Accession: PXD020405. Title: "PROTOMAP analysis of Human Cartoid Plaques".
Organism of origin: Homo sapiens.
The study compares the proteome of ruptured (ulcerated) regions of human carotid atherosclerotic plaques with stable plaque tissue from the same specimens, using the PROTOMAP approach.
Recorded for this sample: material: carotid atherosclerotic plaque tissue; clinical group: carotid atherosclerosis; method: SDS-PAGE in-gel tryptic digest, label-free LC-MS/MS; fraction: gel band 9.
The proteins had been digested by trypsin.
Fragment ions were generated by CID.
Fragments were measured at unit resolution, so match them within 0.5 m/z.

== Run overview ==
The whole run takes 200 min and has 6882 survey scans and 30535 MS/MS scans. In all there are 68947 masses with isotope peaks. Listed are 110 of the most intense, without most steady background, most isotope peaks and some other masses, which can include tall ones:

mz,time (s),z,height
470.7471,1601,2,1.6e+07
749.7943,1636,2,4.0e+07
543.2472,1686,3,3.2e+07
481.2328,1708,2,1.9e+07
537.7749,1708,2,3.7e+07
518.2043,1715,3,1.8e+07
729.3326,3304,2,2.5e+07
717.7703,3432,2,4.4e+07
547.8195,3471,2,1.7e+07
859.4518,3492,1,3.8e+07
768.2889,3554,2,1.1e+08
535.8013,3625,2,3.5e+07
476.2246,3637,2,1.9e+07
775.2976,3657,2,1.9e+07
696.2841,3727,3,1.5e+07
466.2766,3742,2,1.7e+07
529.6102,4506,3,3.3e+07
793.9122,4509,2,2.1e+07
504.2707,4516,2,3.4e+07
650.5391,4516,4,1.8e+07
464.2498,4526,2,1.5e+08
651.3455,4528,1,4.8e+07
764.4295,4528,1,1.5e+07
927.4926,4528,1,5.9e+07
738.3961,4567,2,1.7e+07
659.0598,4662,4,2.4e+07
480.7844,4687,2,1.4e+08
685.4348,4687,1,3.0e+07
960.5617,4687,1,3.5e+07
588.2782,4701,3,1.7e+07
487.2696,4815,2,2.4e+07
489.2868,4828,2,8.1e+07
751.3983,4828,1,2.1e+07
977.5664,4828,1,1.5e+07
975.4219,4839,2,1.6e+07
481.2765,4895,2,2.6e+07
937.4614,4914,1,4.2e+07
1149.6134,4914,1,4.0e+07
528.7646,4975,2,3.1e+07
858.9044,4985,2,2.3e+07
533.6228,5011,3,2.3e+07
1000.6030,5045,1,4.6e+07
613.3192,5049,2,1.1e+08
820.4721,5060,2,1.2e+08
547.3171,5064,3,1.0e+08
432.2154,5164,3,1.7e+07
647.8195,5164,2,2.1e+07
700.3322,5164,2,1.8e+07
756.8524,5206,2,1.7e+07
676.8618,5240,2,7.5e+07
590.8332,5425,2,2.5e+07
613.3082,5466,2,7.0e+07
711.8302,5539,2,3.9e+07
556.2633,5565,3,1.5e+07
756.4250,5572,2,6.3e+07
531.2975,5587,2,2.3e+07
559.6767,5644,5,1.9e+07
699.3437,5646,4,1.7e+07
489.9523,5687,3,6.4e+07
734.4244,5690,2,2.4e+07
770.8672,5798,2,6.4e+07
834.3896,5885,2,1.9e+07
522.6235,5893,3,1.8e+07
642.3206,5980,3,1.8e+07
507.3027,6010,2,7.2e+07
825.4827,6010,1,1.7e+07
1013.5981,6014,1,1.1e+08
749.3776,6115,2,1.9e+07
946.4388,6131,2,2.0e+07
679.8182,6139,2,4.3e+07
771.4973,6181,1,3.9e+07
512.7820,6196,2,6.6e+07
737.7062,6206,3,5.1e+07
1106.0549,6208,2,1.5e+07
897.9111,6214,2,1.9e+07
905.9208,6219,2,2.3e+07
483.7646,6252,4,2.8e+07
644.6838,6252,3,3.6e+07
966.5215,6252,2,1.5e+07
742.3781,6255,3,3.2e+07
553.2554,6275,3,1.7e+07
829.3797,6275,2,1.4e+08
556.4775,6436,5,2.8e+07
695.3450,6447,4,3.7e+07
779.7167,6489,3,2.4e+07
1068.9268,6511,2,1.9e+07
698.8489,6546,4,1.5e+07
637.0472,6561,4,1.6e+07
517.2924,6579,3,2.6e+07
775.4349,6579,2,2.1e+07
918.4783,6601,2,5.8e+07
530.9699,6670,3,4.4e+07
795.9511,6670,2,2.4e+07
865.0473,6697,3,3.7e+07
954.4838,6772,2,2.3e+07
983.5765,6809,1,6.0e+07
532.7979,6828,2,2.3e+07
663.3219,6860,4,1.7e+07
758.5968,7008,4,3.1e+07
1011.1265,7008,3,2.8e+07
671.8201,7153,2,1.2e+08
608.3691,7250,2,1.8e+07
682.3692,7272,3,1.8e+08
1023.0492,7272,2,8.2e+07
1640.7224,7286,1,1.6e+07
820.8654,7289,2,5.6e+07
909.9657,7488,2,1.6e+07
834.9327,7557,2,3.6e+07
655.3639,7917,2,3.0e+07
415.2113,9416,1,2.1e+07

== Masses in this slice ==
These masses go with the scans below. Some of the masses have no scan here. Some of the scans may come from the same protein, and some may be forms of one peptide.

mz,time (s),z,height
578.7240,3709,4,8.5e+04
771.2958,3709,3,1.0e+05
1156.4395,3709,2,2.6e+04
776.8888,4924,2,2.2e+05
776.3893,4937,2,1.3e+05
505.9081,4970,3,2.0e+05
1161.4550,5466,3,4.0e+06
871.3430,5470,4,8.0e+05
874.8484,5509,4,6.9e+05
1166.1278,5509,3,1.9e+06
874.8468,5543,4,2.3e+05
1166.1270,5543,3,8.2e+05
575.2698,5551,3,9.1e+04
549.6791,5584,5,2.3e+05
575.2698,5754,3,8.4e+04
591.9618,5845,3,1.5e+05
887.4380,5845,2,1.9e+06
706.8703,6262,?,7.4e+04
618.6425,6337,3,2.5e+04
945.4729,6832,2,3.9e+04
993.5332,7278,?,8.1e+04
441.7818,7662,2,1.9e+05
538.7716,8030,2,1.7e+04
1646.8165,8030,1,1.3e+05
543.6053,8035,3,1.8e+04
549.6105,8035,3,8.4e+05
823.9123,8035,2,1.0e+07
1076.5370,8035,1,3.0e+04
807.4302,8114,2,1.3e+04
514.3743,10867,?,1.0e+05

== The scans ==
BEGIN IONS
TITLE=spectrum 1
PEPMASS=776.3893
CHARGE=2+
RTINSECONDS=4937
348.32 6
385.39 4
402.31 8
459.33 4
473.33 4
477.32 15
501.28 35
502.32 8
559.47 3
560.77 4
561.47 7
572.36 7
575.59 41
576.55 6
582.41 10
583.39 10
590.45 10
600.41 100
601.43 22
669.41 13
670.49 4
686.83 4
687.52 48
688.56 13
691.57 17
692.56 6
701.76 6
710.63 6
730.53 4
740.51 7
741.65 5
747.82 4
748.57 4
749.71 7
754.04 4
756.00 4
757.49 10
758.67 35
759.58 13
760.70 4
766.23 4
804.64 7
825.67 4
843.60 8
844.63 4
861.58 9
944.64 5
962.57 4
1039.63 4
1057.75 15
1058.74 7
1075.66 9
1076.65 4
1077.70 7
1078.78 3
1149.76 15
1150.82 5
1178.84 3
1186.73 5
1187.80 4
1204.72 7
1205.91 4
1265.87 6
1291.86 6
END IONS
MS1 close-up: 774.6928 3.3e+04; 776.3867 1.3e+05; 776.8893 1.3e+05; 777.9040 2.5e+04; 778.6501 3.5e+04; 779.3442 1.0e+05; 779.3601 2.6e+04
Peak identities: 348.32 y3; 477.32 y4; 572.36 y5-H2O; 590.45 y5; 691.57 y6; 692.56 y6 iso1; 730.53 b8-H2O; 804.64 y7; 843.60 b9-H2O; 844.63 b9-H2O iso1; 861.58 b9; 944.64 b10-H2O; 962.57 b10; 1057.75 b11-H2O; 1058.74 b11-H2O iso1; 1075.66 b11; 1076.65 b11 iso1; 1077.70 y9; 1078.78 y9 iso1; 1178.84 y10; 1186.73 b12-H2O; 1187.80 b12-H2O iso1; 1204.72 b12; 1205.91 b12 iso1; 1265.87 y11; 1291.86 b13
Proposed peptide: GSAASTC[Carbamidomethyl]ILTIESKN (confidence 99%)

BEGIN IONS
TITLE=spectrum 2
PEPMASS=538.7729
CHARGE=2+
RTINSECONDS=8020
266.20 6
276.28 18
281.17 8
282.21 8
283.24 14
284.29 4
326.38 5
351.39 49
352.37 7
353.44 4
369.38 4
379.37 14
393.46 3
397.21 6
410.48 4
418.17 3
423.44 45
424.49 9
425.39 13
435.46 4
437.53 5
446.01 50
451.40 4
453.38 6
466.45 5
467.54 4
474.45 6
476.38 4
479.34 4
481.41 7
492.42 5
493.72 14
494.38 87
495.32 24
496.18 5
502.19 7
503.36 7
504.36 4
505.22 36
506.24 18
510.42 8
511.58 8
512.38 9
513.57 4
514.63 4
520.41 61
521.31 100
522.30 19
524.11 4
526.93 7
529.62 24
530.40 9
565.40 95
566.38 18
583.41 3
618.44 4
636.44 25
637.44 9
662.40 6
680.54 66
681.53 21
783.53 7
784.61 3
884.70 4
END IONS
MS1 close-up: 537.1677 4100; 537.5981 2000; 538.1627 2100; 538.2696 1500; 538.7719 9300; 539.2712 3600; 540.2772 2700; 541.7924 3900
Peak identities: 266.20 b3-H2O; 276.28 y2; 283.24 y5²⁺; 369.38 a4; 379.37 b4-H2O; 423.44 y3; 424.49 y3 iso1; 446.01 y8²⁺; 476.38 y4-H2O; 494.38 y4; 495.32 y4 iso1; 512.38 b5; 565.40 y5; 566.38 y5 iso1; 583.41 b6; 636.44 b7-H2O; 637.44 b7-H2O iso1; 662.40 y6-H2O; 680.54 y6; 681.53 y6 iso1; 783.53 b8-H2O; 784.61 b8-H2O iso1
Proposed peptide: EGPIDAAFTR (confidence 99%)

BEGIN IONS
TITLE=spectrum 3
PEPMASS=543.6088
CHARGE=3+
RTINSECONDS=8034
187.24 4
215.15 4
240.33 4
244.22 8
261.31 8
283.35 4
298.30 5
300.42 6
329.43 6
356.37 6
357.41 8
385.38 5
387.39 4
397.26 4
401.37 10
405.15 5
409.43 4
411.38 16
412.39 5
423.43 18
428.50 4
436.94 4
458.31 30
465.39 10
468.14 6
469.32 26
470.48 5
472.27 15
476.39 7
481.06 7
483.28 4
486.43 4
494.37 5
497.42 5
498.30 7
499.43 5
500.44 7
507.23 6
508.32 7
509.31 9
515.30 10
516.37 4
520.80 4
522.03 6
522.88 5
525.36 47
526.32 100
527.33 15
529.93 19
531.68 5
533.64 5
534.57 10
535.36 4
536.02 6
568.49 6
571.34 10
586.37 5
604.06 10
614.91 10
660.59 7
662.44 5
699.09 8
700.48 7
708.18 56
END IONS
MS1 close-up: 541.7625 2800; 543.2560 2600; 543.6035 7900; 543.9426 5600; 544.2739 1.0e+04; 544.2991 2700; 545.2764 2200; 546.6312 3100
Peak identities: 187.24 a2; 215.15 b2; 401.37 b3; 423.43 y3; 458.31 b4; 465.39 y9²⁺; 494.37 y4; 529.93 y10²⁺; 571.34 b5; 604.06 b12²⁺; 614.91 y12²⁺; 662.44 y6; 700.48 b6; 708.18 y13²⁺
Proposed peptide: DVWGIEGPID[Dehydrated]AAFTR (confidence 85%)

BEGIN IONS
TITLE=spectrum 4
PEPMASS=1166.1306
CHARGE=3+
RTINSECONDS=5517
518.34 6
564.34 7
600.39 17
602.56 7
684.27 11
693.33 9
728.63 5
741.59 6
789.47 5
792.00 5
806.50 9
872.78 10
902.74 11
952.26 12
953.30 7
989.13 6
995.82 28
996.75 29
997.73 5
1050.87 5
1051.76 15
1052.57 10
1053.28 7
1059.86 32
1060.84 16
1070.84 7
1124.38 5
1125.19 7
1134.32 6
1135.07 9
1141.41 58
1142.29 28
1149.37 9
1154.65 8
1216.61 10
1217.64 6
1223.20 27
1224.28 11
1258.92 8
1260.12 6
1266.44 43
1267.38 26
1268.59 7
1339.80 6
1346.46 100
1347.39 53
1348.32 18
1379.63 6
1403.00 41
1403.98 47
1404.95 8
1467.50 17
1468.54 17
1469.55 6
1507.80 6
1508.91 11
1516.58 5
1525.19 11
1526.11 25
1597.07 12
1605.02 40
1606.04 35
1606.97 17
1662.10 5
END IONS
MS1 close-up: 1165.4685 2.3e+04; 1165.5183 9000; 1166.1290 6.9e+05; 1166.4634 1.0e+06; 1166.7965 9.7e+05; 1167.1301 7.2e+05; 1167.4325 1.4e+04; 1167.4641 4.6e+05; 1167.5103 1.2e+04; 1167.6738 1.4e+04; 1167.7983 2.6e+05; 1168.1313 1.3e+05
Peak identities: 564.34 b4; 600.39 y5; 602.56 y10²⁺; 693.33 b5; 728.63 y6; 741.59 y12²⁺; 792.00 y13²⁺; 806.50 b6; 902.74 y7; 952.26 y15²⁺; 995.82 y16²⁺; 1053.28 b8; 1059.86 y17²⁺; 1141.41 y18²⁺; 1216.61 b9; 1217.64 b9 iso1; 1266.44 y20²⁺; 1346.46 y21²⁺; 1379.63 b10; 1403.00 y22²⁺; 1467.50 y23²⁺; 1605.02 y25²⁺
Proposed peptide: C[Carbamidomethyl]QC[Carbamidomethyl]DELC[Carbamidomethyl]SYYQSC[Carbamidomethyl]C[Carbamidomethyl]TDYTAEC[Propionamide]KPQVTR (confidence 85%)

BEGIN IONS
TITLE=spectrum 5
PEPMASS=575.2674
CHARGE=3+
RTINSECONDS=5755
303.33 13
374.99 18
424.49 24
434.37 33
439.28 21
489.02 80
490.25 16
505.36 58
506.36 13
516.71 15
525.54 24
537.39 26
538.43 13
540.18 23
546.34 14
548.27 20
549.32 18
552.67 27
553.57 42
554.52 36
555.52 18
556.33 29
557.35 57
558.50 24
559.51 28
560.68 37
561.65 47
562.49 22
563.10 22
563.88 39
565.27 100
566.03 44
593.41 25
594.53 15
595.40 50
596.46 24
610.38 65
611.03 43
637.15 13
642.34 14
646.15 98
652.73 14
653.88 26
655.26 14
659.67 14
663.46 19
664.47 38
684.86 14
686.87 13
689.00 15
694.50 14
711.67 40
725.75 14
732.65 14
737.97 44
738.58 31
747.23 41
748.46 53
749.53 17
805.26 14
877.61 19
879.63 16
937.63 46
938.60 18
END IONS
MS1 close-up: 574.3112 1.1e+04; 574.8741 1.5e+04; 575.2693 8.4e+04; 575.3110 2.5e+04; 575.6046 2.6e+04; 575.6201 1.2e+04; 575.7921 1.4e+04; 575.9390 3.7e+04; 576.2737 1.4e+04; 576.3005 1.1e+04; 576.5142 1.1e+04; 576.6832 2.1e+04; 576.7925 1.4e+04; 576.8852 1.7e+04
Peak identities: 303.33 y3; 424.49 y8²⁺; 434.37 y4; 439.28 b3 or b8²⁺; 489.02 b9²⁺; 505.36 y5; 506.36 y5 iso1; 565.27 y11²⁺; 595.40 b5; 596.46 b5 iso1; 610.38 b11²⁺; 646.15 b12²⁺; 711.67 b13²⁺; 747.23 b14²⁺; 748.46 y7; 805.26 y15²⁺; 877.61 b8
Proposed peptide: DWHGVPGQVD[Carbamidomethyl]AAMAGR (confidence 70%)

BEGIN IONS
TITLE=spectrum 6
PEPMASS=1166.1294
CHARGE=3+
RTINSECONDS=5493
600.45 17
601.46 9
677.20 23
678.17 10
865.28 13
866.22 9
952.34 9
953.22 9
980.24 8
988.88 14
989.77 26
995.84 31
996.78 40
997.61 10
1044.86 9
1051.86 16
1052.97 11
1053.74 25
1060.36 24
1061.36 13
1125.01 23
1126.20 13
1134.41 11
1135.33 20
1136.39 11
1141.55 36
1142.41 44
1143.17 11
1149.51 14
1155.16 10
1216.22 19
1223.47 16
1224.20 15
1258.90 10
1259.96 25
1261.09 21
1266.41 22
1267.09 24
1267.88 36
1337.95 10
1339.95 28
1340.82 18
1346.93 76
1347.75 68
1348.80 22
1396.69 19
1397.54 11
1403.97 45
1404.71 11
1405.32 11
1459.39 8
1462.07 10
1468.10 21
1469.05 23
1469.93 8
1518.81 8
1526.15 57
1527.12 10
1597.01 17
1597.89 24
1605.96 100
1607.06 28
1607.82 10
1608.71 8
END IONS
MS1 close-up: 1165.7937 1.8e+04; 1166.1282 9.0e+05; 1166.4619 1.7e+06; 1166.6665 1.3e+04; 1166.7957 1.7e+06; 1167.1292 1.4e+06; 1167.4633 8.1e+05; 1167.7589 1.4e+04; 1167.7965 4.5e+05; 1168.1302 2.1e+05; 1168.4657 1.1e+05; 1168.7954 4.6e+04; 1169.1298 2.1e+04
Peak identities: 600.45 y5; 601.46 y5 iso1; 865.28 y14²⁺; 952.34 y15²⁺; 995.84 y16²⁺; 1216.22 b9; 1266.41 y20²⁺
Proposed peptide: C[Carbamidomethyl]QC[Carbamidomethyl]DELC[Carbamidomethyl]SYYQSC[Propionamide]C[Carbamidomethyl]TDYTAEC[Carbamidomethyl]KPQVTR (confidence 35%)

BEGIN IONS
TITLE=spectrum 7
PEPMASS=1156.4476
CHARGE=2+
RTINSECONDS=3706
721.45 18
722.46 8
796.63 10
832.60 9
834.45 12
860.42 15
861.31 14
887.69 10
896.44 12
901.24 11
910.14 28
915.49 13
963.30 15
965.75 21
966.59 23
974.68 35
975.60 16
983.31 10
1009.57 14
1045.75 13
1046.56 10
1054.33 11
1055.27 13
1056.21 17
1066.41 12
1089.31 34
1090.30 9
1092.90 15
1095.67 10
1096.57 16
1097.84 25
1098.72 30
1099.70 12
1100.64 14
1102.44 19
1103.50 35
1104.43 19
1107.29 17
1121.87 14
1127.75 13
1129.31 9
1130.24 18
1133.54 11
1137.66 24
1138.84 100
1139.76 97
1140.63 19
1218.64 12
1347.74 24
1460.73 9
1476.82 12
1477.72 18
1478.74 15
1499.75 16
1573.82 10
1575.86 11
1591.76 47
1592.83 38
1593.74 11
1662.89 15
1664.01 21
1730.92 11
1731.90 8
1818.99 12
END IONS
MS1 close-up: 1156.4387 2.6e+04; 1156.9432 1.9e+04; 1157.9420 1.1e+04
Peak identities: 721.45 y7; 722.46 y7 iso1; 834.45 b7; 963.30 y17²⁺; 965.75 y9; 966.59 a8; 974.68 b17²⁺; 1056.21 y18²⁺; 1089.31 b19-H2O²⁺; 1218.64 b10; 1347.74 b11; 1460.73 y13-H2O; 1476.82 b12; 1573.82 b13-H2O; 1591.76 b13; 1592.83 b13 iso1; 1662.89 b14; 1730.92 y15; 1731.90 y15 iso1; 1818.99 b16
Proposed peptide: NSWGHHDC[Carbamidomethyl]SHEEDAGVEC[Carbamidomethyl]SV (confidence 90%)

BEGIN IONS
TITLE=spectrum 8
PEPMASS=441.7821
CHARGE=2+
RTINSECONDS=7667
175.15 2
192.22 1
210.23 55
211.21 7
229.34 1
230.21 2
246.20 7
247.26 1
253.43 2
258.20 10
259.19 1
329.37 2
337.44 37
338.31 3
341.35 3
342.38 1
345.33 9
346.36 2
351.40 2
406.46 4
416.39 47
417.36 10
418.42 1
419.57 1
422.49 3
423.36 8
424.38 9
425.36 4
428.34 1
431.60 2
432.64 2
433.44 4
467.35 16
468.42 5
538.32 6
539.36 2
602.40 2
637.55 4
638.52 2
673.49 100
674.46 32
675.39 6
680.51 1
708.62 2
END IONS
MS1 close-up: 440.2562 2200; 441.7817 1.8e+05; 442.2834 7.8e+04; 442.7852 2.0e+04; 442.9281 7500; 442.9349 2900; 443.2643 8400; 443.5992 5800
Peak identities: 175.15 y1; 211.21 b2; 345.33 y3; 416.39 y4; 417.36 y4 iso1; 467.35 b4; 468.42 b4 iso1; 538.32 b5; 539.36 b5 iso1
Proposed peptide: LPQKAAVR (confidence 45%) / LPKQQLR (confidence 5%)

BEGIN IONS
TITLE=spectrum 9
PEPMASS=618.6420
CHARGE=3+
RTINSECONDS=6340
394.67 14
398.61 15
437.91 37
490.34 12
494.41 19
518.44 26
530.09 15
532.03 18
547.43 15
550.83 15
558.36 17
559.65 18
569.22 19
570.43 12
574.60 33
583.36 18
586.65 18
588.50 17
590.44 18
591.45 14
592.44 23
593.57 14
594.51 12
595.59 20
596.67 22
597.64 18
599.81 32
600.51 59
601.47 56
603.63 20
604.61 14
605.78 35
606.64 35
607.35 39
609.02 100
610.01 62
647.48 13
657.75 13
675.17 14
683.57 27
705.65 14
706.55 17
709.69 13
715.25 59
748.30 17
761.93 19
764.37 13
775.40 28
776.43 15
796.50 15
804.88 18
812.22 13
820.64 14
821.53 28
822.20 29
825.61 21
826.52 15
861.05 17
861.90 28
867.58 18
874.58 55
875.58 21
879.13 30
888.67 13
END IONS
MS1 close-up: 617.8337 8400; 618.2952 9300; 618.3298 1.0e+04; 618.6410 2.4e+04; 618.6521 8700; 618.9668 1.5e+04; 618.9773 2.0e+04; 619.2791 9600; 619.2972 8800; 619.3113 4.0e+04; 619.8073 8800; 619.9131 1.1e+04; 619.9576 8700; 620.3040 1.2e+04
Peak identities: 437.91 y8²⁺; 494.41 y9²⁺; 569.22 y5; 574.60 b12²⁺; 715.25 y14²⁺; 764.37 y15²⁺; 796.50 b8; 821.53 y16²⁺; 874.58 y8; 875.58 y8 iso1; 879.13 y17²⁺
Proposed peptide: PDNVDAALALPAHSYSGR (confidence 99%)

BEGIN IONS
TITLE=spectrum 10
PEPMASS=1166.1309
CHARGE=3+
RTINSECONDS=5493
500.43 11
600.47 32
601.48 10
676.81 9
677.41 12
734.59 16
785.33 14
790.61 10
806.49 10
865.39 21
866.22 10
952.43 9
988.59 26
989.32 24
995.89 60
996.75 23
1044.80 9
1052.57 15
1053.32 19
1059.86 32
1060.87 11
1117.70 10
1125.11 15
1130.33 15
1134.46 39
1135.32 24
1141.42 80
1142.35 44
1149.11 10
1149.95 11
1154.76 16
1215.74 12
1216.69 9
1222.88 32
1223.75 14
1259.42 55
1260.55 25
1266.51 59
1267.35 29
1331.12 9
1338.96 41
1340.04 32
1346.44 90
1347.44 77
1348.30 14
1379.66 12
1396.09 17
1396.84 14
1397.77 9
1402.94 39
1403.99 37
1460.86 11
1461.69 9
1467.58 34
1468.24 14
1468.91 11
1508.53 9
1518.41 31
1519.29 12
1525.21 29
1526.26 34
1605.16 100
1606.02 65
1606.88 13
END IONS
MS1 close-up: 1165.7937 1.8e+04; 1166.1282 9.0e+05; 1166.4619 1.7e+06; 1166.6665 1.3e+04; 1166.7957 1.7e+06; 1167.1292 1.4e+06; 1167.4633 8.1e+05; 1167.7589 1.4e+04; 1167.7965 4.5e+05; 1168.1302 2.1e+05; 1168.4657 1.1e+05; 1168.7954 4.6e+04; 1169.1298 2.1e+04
Peak identities: 600.47 y5; 601.48 y5 iso1; 676.81 y11²⁺; 734.59 y12²⁺; 785.33 y13²⁺; 988.59 y16²⁺; 1052.57 y17²⁺; 1125.11 y18-H2O²⁺; 1134.46 y18²⁺; 1154.76 b17²⁺; 1215.74 y19²⁺; 1259.42 y20²⁺; 1346.44 y21²⁺; 1402.94 y22²⁺; 1467.58 y12 or y23²⁺
Proposed peptide: C[Carbamidomethyl]QC[Carbamidomethyl]DELC[Propionamide]SYYQSC[Carbamidomethyl]C[Carbamidomethyl]TDYTAEC[Carbamidomethyl]KPQVTR (confidence 40%)

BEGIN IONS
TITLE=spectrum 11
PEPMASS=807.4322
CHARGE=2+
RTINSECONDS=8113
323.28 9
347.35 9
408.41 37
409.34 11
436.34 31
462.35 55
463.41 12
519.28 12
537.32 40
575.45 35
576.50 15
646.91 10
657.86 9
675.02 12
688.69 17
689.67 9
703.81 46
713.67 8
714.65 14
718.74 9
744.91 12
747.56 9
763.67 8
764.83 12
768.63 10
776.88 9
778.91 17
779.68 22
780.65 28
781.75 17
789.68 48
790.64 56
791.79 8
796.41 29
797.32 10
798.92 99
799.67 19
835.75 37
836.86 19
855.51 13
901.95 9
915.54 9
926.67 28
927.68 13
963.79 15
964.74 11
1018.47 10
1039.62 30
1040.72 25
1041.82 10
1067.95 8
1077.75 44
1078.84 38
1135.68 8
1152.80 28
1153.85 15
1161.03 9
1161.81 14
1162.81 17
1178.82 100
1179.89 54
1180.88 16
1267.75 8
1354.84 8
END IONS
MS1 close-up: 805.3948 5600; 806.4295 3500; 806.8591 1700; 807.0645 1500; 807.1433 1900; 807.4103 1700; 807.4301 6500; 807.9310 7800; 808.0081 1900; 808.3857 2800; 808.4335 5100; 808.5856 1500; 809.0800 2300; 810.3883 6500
Peak identities: 323.28 b4; 347.35 y3; 408.41 a5; 436.34 b5; 462.35 y4; 463.41 y4 iso1; 519.28 b6-H2O; 537.32 b6; 575.45 y5; 576.50 y5 iso1; 675.02 y12²⁺; 688.69 y6; 689.67 y6 iso1; 703.81 y13²⁺; 779.68 b8; 798.92 prec-H2O²⁺; 835.75 y7; 836.86 y7 iso1; 926.67 b9; 927.68 b9 iso1; 963.79 y8; 964.74 y8 iso1; 1039.62 b10; 1077.75 y9; 1135.68 b11-NH3; 1152.80 b11; 1153.85 b11 iso1; 1161.81 y10-NH3; 1178.82 y10; 1179.89 y10 iso1; 1267.75 b12; 1354.84 b13
Proposed peptide: [Gln->pyro-Glu]-QPGGITNQFLLDSLK (confidence 99%)

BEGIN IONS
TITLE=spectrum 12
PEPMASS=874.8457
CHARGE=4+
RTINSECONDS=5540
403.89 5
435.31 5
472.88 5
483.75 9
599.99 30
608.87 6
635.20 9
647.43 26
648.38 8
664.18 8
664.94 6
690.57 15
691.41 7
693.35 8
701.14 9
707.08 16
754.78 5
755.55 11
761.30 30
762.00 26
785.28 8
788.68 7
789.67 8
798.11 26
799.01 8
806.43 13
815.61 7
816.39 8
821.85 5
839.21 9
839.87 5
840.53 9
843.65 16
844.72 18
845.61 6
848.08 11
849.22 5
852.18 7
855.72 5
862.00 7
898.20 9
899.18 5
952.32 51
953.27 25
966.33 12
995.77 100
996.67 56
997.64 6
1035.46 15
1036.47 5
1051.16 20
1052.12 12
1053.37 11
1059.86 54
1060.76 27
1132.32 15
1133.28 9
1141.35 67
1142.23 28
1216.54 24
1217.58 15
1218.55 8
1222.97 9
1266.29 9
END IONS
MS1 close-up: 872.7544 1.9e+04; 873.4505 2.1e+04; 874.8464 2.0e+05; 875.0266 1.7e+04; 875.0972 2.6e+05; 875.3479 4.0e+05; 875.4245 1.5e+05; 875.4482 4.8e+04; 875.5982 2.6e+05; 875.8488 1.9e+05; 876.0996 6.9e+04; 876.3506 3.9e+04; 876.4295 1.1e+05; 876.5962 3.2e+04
Peak identities: 635.20 y15³⁺; 664.18 y16³⁺; 693.35 b5; 707.08 y17³⁺; 761.30 y18³⁺; 785.28 y13²⁺; 806.43 b6; 815.61 y19³⁺; 844.72 y20³⁺; 952.32 y15²⁺; 966.33 b7; 995.77 y16²⁺; 1035.46 b8-H2O; 1059.86 y17²⁺; 1141.35 y18²⁺; 1216.54 b9; 1217.58 b9 iso1; 1222.97 y19²⁺; 1266.29 y20²⁺
Proposed peptide: C[Carbamidomethyl]QC[Carbamidomethyl]DELC[Carbamidomethyl]SYYQSC[Propionamide]C[Carbamidomethyl]TDYTAEC[Carbamidomethyl]KPQVTR (confidence 30%)

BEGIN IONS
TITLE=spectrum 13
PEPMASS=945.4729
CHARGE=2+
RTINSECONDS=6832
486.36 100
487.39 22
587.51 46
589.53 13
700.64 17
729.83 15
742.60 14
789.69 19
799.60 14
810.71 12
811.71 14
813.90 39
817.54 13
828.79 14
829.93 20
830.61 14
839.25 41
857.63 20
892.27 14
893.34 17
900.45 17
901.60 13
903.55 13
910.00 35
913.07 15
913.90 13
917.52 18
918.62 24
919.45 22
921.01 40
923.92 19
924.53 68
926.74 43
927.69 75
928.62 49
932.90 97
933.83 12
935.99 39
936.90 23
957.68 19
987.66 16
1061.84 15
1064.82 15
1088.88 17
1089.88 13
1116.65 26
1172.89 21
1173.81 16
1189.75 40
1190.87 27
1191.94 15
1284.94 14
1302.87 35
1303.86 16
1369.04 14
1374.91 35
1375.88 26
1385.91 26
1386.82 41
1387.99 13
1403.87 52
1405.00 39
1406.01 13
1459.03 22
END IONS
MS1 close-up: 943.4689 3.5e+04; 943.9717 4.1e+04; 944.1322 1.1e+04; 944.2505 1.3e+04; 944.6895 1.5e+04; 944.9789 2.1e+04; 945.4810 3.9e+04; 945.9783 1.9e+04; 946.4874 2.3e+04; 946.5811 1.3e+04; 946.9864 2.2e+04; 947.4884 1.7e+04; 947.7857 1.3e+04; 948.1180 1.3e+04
Peak identities: 486.36 y4; 487.39 y4 iso1; 587.51 y5; 700.64 y6; 828.79 y7; 957.68 y8; 1088.88 y9; 1089.88 y9 iso1; 1189.75 y10; 1190.87 y10 iso1; 1374.91 y12; 1375.88 y12 iso1; 1386.82 b13-H2O; 1387.99 b13-H2O iso1
Proposed peptide: VIGN[Deamidated]MGQTMEQLTPELK (confidence 50%) / VIGNMGQ[Deamidated]TMEQLTPELK (confidence 40%) / VIGNMGQTMEQLTPELK with an M+1 precursor (confidence 5%)

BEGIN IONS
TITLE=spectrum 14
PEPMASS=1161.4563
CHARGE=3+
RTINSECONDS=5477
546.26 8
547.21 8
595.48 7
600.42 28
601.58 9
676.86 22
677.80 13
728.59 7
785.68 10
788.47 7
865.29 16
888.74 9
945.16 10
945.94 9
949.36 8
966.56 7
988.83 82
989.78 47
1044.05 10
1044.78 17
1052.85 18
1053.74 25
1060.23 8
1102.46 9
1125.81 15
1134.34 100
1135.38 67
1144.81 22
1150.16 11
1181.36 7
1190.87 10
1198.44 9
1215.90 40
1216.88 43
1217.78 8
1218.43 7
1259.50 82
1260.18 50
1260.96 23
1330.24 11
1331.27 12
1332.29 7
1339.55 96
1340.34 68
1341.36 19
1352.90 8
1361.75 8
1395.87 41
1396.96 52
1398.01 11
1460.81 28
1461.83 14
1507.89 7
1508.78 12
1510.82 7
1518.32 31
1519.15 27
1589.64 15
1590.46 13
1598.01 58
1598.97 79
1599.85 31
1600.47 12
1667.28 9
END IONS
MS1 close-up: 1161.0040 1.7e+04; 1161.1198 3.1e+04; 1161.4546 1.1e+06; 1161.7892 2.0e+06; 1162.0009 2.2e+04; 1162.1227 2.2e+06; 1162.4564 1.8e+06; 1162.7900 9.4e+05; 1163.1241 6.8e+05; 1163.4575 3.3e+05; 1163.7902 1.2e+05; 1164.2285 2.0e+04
Against scan 4, this peptide measures about 14.02 Da lighter. The peaks in common include that scan's b8, y5 and y6. Moved by the same mass, divided by the ion's charge: that scan's y7 to 888.74, y10²⁺ to 595.48, y15²⁺ to 945.16, y16²⁺ to 988.83, y17²⁺ to 1052.85.
Peak identities: 546.26 b4-H2O; 547.21 b4-NH3; 595.48 y10²⁺; 600.42 y5; 601.58 y5 iso1; 728.59 y6; 788.47 b6-H2O; 865.29 y14²⁺; 888.74 y7; 945.16 y15²⁺; 966.56 b7; 988.83 y16²⁺; 1052.85 y17²⁺; 1053.74 b8; 1134.34 y18²⁺; 1215.90 y19²⁺; 1259.50 y20²⁺; 1330.24 y21-H2O²⁺; 1352.90 y11; 1361.75 b10-H2O; 1395.87 y22²⁺; 1507.89 b11; 1508.78 y24-H2O²⁺; 1598.01 y25²⁺
Proposed peptide: C[Carbamidomethyl]QC[Carbamidomethyl]DELC[Carbamidomethyl]SYYQSC[Carbamidomethyl]C[Carbamidomethyl]TDYTAEC[Carbamidomethyl]KPQVTR (confidence 99%)

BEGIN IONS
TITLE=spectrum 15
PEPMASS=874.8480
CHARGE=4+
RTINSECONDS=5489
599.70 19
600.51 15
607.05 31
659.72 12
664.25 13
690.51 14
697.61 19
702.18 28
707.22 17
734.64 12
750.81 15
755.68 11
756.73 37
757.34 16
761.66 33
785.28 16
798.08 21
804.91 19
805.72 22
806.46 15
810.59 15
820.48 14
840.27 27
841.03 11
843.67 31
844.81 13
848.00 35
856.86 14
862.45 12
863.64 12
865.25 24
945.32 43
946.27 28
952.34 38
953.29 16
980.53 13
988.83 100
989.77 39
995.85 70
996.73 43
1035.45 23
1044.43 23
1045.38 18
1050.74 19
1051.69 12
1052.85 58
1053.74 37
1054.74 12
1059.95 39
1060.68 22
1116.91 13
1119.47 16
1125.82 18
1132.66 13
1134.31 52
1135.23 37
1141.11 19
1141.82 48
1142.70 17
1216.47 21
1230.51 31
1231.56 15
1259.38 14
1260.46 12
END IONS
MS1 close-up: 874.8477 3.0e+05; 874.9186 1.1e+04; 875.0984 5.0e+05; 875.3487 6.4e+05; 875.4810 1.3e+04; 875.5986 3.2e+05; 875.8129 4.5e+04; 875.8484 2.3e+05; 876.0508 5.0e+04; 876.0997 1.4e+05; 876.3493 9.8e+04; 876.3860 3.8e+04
Peak identities: none
Proposed peptide: no reliable match

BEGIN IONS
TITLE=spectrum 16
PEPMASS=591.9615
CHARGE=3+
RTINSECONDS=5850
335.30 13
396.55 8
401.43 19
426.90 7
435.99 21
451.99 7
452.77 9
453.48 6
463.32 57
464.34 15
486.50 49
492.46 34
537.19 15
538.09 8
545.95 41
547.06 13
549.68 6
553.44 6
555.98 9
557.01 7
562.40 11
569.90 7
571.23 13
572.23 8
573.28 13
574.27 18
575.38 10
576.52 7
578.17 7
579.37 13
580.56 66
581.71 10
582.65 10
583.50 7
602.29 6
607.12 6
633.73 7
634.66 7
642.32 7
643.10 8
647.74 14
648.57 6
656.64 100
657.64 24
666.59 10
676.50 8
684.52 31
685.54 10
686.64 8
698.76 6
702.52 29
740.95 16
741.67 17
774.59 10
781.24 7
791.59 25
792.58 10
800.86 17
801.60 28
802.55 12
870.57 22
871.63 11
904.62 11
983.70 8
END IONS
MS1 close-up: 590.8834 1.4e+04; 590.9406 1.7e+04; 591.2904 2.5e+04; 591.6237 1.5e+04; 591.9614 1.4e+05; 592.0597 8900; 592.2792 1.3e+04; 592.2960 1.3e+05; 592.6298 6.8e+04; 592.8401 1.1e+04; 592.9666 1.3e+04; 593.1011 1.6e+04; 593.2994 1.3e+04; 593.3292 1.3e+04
Peak identities: 335.30 y2; 426.90 b9-H2O²⁺; 435.99 b9²⁺; 463.32 y3; 464.34 y3 iso1; 492.46 b10²⁺; 545.95 y8²⁺; 553.44 b7-H2O; 562.40 y4; 607.12 b12²⁺; 656.64 b13²⁺; 666.59 y10²⁺; 676.50 y5; 684.52 b8; 685.54 b8 iso1; 791.59 y6 or b15-H2O²⁺; 870.57 b9; 871.63 b9 iso1; 904.62 y7; 983.70 b10
Proposed peptide: VGAGTGQIWLDNVQC[Carbamidomethyl]R (confidence 99%)

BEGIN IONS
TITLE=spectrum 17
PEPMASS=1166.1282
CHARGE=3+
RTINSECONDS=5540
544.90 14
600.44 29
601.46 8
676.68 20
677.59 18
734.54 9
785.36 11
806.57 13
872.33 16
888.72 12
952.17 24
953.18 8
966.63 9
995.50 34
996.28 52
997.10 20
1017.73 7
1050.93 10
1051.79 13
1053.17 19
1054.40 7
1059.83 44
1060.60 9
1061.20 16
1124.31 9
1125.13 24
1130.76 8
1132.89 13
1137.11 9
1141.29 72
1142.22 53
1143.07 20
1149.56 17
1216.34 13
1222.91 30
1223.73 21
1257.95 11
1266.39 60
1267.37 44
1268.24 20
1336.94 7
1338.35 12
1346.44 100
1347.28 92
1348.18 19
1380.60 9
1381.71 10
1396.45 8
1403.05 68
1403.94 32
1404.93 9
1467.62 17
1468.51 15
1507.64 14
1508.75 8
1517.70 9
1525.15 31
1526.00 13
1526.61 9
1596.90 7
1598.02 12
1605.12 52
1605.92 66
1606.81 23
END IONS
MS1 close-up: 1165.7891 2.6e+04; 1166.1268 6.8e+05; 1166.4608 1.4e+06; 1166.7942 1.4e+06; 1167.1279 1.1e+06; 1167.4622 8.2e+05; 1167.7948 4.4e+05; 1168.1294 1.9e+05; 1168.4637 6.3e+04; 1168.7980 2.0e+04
Same precursor as scan 4 and at about the same time. A modification may sit on another residue here, which would move the fragments between the two sites. Shared peaks include that scan's y15²⁺, y16²⁺, y17²⁺, y18²⁺, y20²⁺, y21²⁺, y22²⁺ and y25²⁺.
Peak identities: 544.90 y9²⁺; 600.44 y5; 601.46 y5 iso1; 734.54 y12²⁺; 785.36 y13²⁺; 872.33 y14²⁺; 888.72 y7; 952.17 y15²⁺; 995.50 y16²⁺; 1017.73 y8; 1053.17 b8; 1059.83 y17²⁺; 1141.29 y18²⁺; 1216.34 b9; 1222.91 y19²⁺; 1266.39 y20²⁺; 1336.94 y21-H2O²⁺; 1346.44 y21²⁺; 1403.05 y22²⁺; 1467.62 y12; 1468.51 y12 iso1; 1507.64 b11; 1508.75 b11 iso1; 1605.12 y25²⁺
Proposed peptide: C[Carbamidomethyl]QC[Carbamidomethyl]DELC[Carbamidomethyl]SYYQSC[Carbamidomethyl]C[Propionamide]TDYTAEC[Carbamidomethyl]KPQVTR (confidence 85%)

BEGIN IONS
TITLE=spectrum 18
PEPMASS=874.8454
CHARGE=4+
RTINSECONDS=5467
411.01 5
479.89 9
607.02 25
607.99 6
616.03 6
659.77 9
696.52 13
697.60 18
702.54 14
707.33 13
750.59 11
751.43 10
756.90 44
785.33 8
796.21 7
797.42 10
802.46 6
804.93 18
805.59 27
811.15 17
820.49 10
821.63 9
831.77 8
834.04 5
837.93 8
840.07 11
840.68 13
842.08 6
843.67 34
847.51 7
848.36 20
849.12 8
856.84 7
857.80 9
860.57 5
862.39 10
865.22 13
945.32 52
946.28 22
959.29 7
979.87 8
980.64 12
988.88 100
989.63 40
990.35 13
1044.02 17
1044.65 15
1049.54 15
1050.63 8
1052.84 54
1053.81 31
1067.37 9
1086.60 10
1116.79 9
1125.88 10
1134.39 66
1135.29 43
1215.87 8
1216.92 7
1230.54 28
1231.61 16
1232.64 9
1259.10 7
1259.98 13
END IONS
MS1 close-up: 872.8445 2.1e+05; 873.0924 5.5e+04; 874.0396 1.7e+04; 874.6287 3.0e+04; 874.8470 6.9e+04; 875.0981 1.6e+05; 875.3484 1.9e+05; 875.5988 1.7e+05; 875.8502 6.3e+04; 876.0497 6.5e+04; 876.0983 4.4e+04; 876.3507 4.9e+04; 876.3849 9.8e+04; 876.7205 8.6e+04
Peak identities: none
Proposed peptide: unassigned

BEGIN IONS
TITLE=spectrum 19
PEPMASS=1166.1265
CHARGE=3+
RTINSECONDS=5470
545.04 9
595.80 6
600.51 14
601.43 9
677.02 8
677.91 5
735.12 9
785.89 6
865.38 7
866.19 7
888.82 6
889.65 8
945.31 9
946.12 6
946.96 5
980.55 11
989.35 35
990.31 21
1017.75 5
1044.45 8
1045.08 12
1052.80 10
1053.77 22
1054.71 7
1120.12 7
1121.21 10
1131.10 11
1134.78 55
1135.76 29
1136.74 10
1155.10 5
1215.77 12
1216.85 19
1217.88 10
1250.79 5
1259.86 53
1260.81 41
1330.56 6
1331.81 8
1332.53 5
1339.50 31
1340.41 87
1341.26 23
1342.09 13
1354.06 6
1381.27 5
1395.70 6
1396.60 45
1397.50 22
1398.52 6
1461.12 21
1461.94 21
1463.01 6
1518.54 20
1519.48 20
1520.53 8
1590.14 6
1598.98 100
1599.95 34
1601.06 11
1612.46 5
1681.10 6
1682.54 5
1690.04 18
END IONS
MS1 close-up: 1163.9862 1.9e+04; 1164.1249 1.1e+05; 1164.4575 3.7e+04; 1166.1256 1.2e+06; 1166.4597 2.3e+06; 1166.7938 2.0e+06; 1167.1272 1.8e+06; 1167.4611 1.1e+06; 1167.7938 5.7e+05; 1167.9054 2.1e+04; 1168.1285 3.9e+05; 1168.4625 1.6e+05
Peak identities: 545.04 y9²⁺; 600.51 y5; 677.02 y11²⁺; 865.38 y14²⁺; 945.31 y15²⁺; 1017.75 y8; 1052.80 y17²⁺; 1215.77 y19²⁺; 1339.50 y21²⁺; 1395.70 y22²⁺
Proposed peptide: C[Propionamide]QC[Carbamidomethyl]DELC[Carbamidomethyl]SYYQSC[Carbamidomethyl]C[Carbamidomethyl]TDYTAEC[Carbamidomethyl]KPQVTR (confidence 35%)

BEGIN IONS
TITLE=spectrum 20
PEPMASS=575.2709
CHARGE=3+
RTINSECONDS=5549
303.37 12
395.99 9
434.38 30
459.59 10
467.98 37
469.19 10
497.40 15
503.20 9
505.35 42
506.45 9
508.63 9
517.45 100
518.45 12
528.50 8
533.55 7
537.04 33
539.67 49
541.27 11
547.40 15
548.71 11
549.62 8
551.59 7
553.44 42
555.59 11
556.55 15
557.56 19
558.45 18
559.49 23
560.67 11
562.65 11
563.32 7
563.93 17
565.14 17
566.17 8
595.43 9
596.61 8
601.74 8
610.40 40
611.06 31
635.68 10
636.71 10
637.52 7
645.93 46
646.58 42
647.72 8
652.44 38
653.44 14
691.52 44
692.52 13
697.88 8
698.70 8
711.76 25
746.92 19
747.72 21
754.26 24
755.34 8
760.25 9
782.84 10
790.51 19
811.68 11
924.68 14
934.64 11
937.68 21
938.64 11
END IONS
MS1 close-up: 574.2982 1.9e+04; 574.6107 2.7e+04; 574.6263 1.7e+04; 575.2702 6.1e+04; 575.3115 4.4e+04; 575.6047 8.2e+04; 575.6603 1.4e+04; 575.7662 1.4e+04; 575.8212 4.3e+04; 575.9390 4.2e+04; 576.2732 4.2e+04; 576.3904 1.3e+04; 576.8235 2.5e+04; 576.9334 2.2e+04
Peak identities: 303.37 y3; 395.99 y8²⁺; 434.38 y4; 467.98 b8²⁺; 505.35 y5; 506.45 y5 iso1; 517.45 b9²⁺; 537.04 y11²⁺; 553.44 b4; 610.40 b11²⁺; 645.93 b12²⁺; 652.44 b5; 653.44 b5 iso1; 691.52 y7; 692.52 y7 iso1; 746.92 b14²⁺; 790.51 y8; 934.64 b8
Proposed peptide: DWH[Carbamidomethyl]GVPGQVDAAMAGR (confidence 50%) / D[Carbamidomethyl]WHGVPGQVDAAMAGR (confidence 15%) / [Carbamidomethyl]-DWHGVPGQVDAAMAGR (confidence 10%)

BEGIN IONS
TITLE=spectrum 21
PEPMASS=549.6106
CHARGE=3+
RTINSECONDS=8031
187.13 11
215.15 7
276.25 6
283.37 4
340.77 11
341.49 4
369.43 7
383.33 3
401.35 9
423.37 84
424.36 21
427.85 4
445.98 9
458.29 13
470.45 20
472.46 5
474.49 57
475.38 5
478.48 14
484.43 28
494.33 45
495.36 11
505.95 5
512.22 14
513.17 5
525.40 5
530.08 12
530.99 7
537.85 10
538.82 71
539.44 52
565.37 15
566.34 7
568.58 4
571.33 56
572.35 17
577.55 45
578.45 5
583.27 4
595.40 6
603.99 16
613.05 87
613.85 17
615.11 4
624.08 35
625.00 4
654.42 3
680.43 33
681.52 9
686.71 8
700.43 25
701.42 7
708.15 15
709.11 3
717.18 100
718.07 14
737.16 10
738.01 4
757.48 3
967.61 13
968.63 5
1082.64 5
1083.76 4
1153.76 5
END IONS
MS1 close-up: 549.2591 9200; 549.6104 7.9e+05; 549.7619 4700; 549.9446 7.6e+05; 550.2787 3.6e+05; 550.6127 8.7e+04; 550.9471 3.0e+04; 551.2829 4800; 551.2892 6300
Relative to scan 3, the neutral mass is about 18.01 Da heavier. Recurring here: scan 3's b2, b3, b4, b5, b6, y3 and y4. Shifted by that mass, divided by the ion's charge: scan 3's b12²⁺ to 613.05, y6 to 680.43, y9²⁺ to 474.49, y10²⁺ to 538.82, y12²⁺ to 624.08.
Peak identities: 187.13 a2; 215.15 b2; 276.25 y2; 283.37 y5²⁺; 340.77 y6²⁺; 383.33 b3-H2O; 401.35 b3; 423.37 y3; 424.36 y3 iso1; 427.85 b8²⁺; 445.98 y8²⁺; 458.29 b4; 474.49 y9²⁺; 484.43 b9²⁺; 494.33 y4; 495.36 y4 iso1; 530.08 y10-H2O²⁺; 538.82 y10²⁺; 565.37 y5; 566.34 y5 iso1; 571.33 b5; 572.35 b5 iso1; 577.55 b11²⁺; 595.40 y11²⁺; 603.99 b12-H2O²⁺; 613.05 b12²⁺; 624.08 y12²⁺; 680.43 y6; 681.52 y6 iso1; 686.71 b13²⁺; 700.43 b6; 701.42 b6 iso1; 708.15 y13-H2O²⁺; 717.18 y13²⁺; 737.16 b14²⁺; 967.61 b9; 968.63 b9 iso1; 1082.64 b10; 1083.76 b10 iso1; 1153.76 b11
Proposed peptide: DVWGIEGPIDAAFTR (confidence 99%)

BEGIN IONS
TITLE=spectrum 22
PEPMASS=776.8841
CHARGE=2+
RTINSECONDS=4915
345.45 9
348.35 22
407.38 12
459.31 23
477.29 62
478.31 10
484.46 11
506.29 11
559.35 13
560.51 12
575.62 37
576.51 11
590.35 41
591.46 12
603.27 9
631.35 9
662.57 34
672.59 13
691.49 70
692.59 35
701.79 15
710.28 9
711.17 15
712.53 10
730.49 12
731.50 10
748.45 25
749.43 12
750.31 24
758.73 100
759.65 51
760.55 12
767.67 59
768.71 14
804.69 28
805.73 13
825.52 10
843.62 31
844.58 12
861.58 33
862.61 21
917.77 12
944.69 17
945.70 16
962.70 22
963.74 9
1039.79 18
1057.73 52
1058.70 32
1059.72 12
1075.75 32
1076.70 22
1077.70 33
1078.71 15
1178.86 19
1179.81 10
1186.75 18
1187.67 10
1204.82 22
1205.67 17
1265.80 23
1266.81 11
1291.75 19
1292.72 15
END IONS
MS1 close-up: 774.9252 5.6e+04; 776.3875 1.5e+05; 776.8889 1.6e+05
Peak identities: 348.35 y3; 477.29 y4; 478.31 y4 iso1; 691.49 y6; 692.59 y6 iso1; 730.49 b8-H2O; 748.45 b8; 749.43 b8 iso1; 767.67 prec-H2O²⁺; 804.69 y7; 805.73 y7 iso1; 843.62 b9-H2O; 844.58 b9-H2O iso1; 861.58 b9; 862.61 b9 iso1; 917.77 y8; 944.69 b10-H2O; 962.70 b10; 963.74 b10 iso1; 1057.73 b11-H2O; 1058.70 b11-H2O iso1; 1075.75 b11; 1076.70 b11 iso1; 1077.70 y9; 1078.71 y9 iso1; 1178.86 y10; 1179.81 y10 iso1; 1186.75 b12-H2O; 1187.67 b12-H2O iso1; 1204.82 b12; 1205.67 b12 iso1; 1265.80 y11; 1266.81 y11 iso1; 1291.75 b13; 1292.72 b13 iso1
Proposed peptide: GSAASTC[Carbamidomethyl]ILTIESKN with an M+1 precursor (confidence 90%)

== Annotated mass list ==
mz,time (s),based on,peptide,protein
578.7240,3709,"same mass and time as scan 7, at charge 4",NSWGHHDC[Carbamidomethyl]SHEEDAGVEC[Carbamidomethyl]SV,MARCO
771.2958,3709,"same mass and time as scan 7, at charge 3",NSWGHHDC[Carbamidomethyl]SHEEDAGVEC[Carbamidomethyl]SV,MARCO
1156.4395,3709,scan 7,NSWGHHDC[Carbamidomethyl]SHEEDAGVEC[Carbamidomethyl]SV,MARCO
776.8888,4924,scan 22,GSAASTC[Carbamidomethyl]ILTIESKN with an M+1 precursor,NEXN
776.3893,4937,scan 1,GSAASTC[Carbamidomethyl]ILTIESKN,NEXN
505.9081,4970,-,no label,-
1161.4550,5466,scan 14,C[Carbamidomethyl]QC[Carbamidomethyl]DELC[Carbamidomethyl]SYYQSC[Carbamidomethyl]C[Carbamidomethyl]TDYTAEC[Carbamidomethyl]KPQVTR,VTN
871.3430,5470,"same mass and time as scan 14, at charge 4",C[Carbamidomethyl]QC[Carbamidomethyl]DELC[Carbamidomethyl]SYYQSC[Carbamidomethyl]C[Carbamidomethyl]TDYTAEC[Carbamidomethyl]KPQVTR,VTN
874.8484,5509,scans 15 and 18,no label,-
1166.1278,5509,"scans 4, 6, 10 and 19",C[Carbamidomethyl]QC[Carbamidomethyl]DELC[Carbamidomethyl]SYYQSC[Carbamidomethyl]C[Carbamidomethyl]TDYTAEC[Propionamide]KPQVTR,VTN
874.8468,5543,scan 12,C[Carbamidomethyl]QC[Carbamidomethyl]DELC[Carbamidomethyl]SYYQSC[Propionamide]C[Carbamidomethyl]TDYTAEC[Carbamidomethyl]KPQVTR (only a guess),"VTN, if the peptide is right"
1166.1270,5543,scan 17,C[Carbamidomethyl]QC[Carbamidomethyl]DELC[Carbamidomethyl]SYYQSC[Carbamidomethyl]C[Propionamide]TDYTAEC[Carbamidomethyl]KPQVTR,VTN
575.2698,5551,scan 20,DWH[Carbamidomethyl]GVPGQVDAAMAGR (uncertain),"VTN, if the peptide is right"
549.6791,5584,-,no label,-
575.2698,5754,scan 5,DWHGVPGQVD[Carbamidomethyl]AAMAGR (uncertain),"VTN, if the peptide is right"
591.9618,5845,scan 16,VGAGTGQIWLDNVQC[Carbamidomethyl]R,MARCO
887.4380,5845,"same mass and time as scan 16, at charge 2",VGAGTGQIWLDNVQC[Carbamidomethyl]R,MARCO
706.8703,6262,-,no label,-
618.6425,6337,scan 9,PDNVDAALALPAHSYSGR,VTN
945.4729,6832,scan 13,VIGN[Deamidated]MGQTMEQLTPELK (modification uncertain),APOB
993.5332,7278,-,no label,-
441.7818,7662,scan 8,LPQKAAVR (only a guess),"EHD4, if the peptide is right"
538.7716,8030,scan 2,EGPIDAAFTR,VTN
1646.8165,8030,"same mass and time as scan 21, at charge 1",DVWGIEGPIDAAFTR,VTN
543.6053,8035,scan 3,DVWGIEGPID[Dehydrated]AAFTR,VTN
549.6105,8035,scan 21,DVWGIEGPIDAAFTR,VTN
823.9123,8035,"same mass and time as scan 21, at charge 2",DVWGIEGPIDAAFTR,VTN
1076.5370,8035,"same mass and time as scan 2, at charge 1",EGPIDAAFTR,VTN
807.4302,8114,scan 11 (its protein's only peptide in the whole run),[Gln->pyro-Glu]-QPGGITNQFLLDSLK,FUT11 (rests on one peptide)
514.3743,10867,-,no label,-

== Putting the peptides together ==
- Scans 2, 3, 4, 9, 14, 17 and 21: 4 peptides of Vitronectin (VTN, P04004). These scans cover residues 38-64, 198-212 and 251-268 of its 478 residues. Scans 5, 6, 10, 12, 19 and 20 may belong here too.
- Scans 7 and 16: 2 peptides of Macrophage receptor MARCO (MARCO, Q9UEW3). These scans cover residues 474-489 and 501-520 of its 520 residues.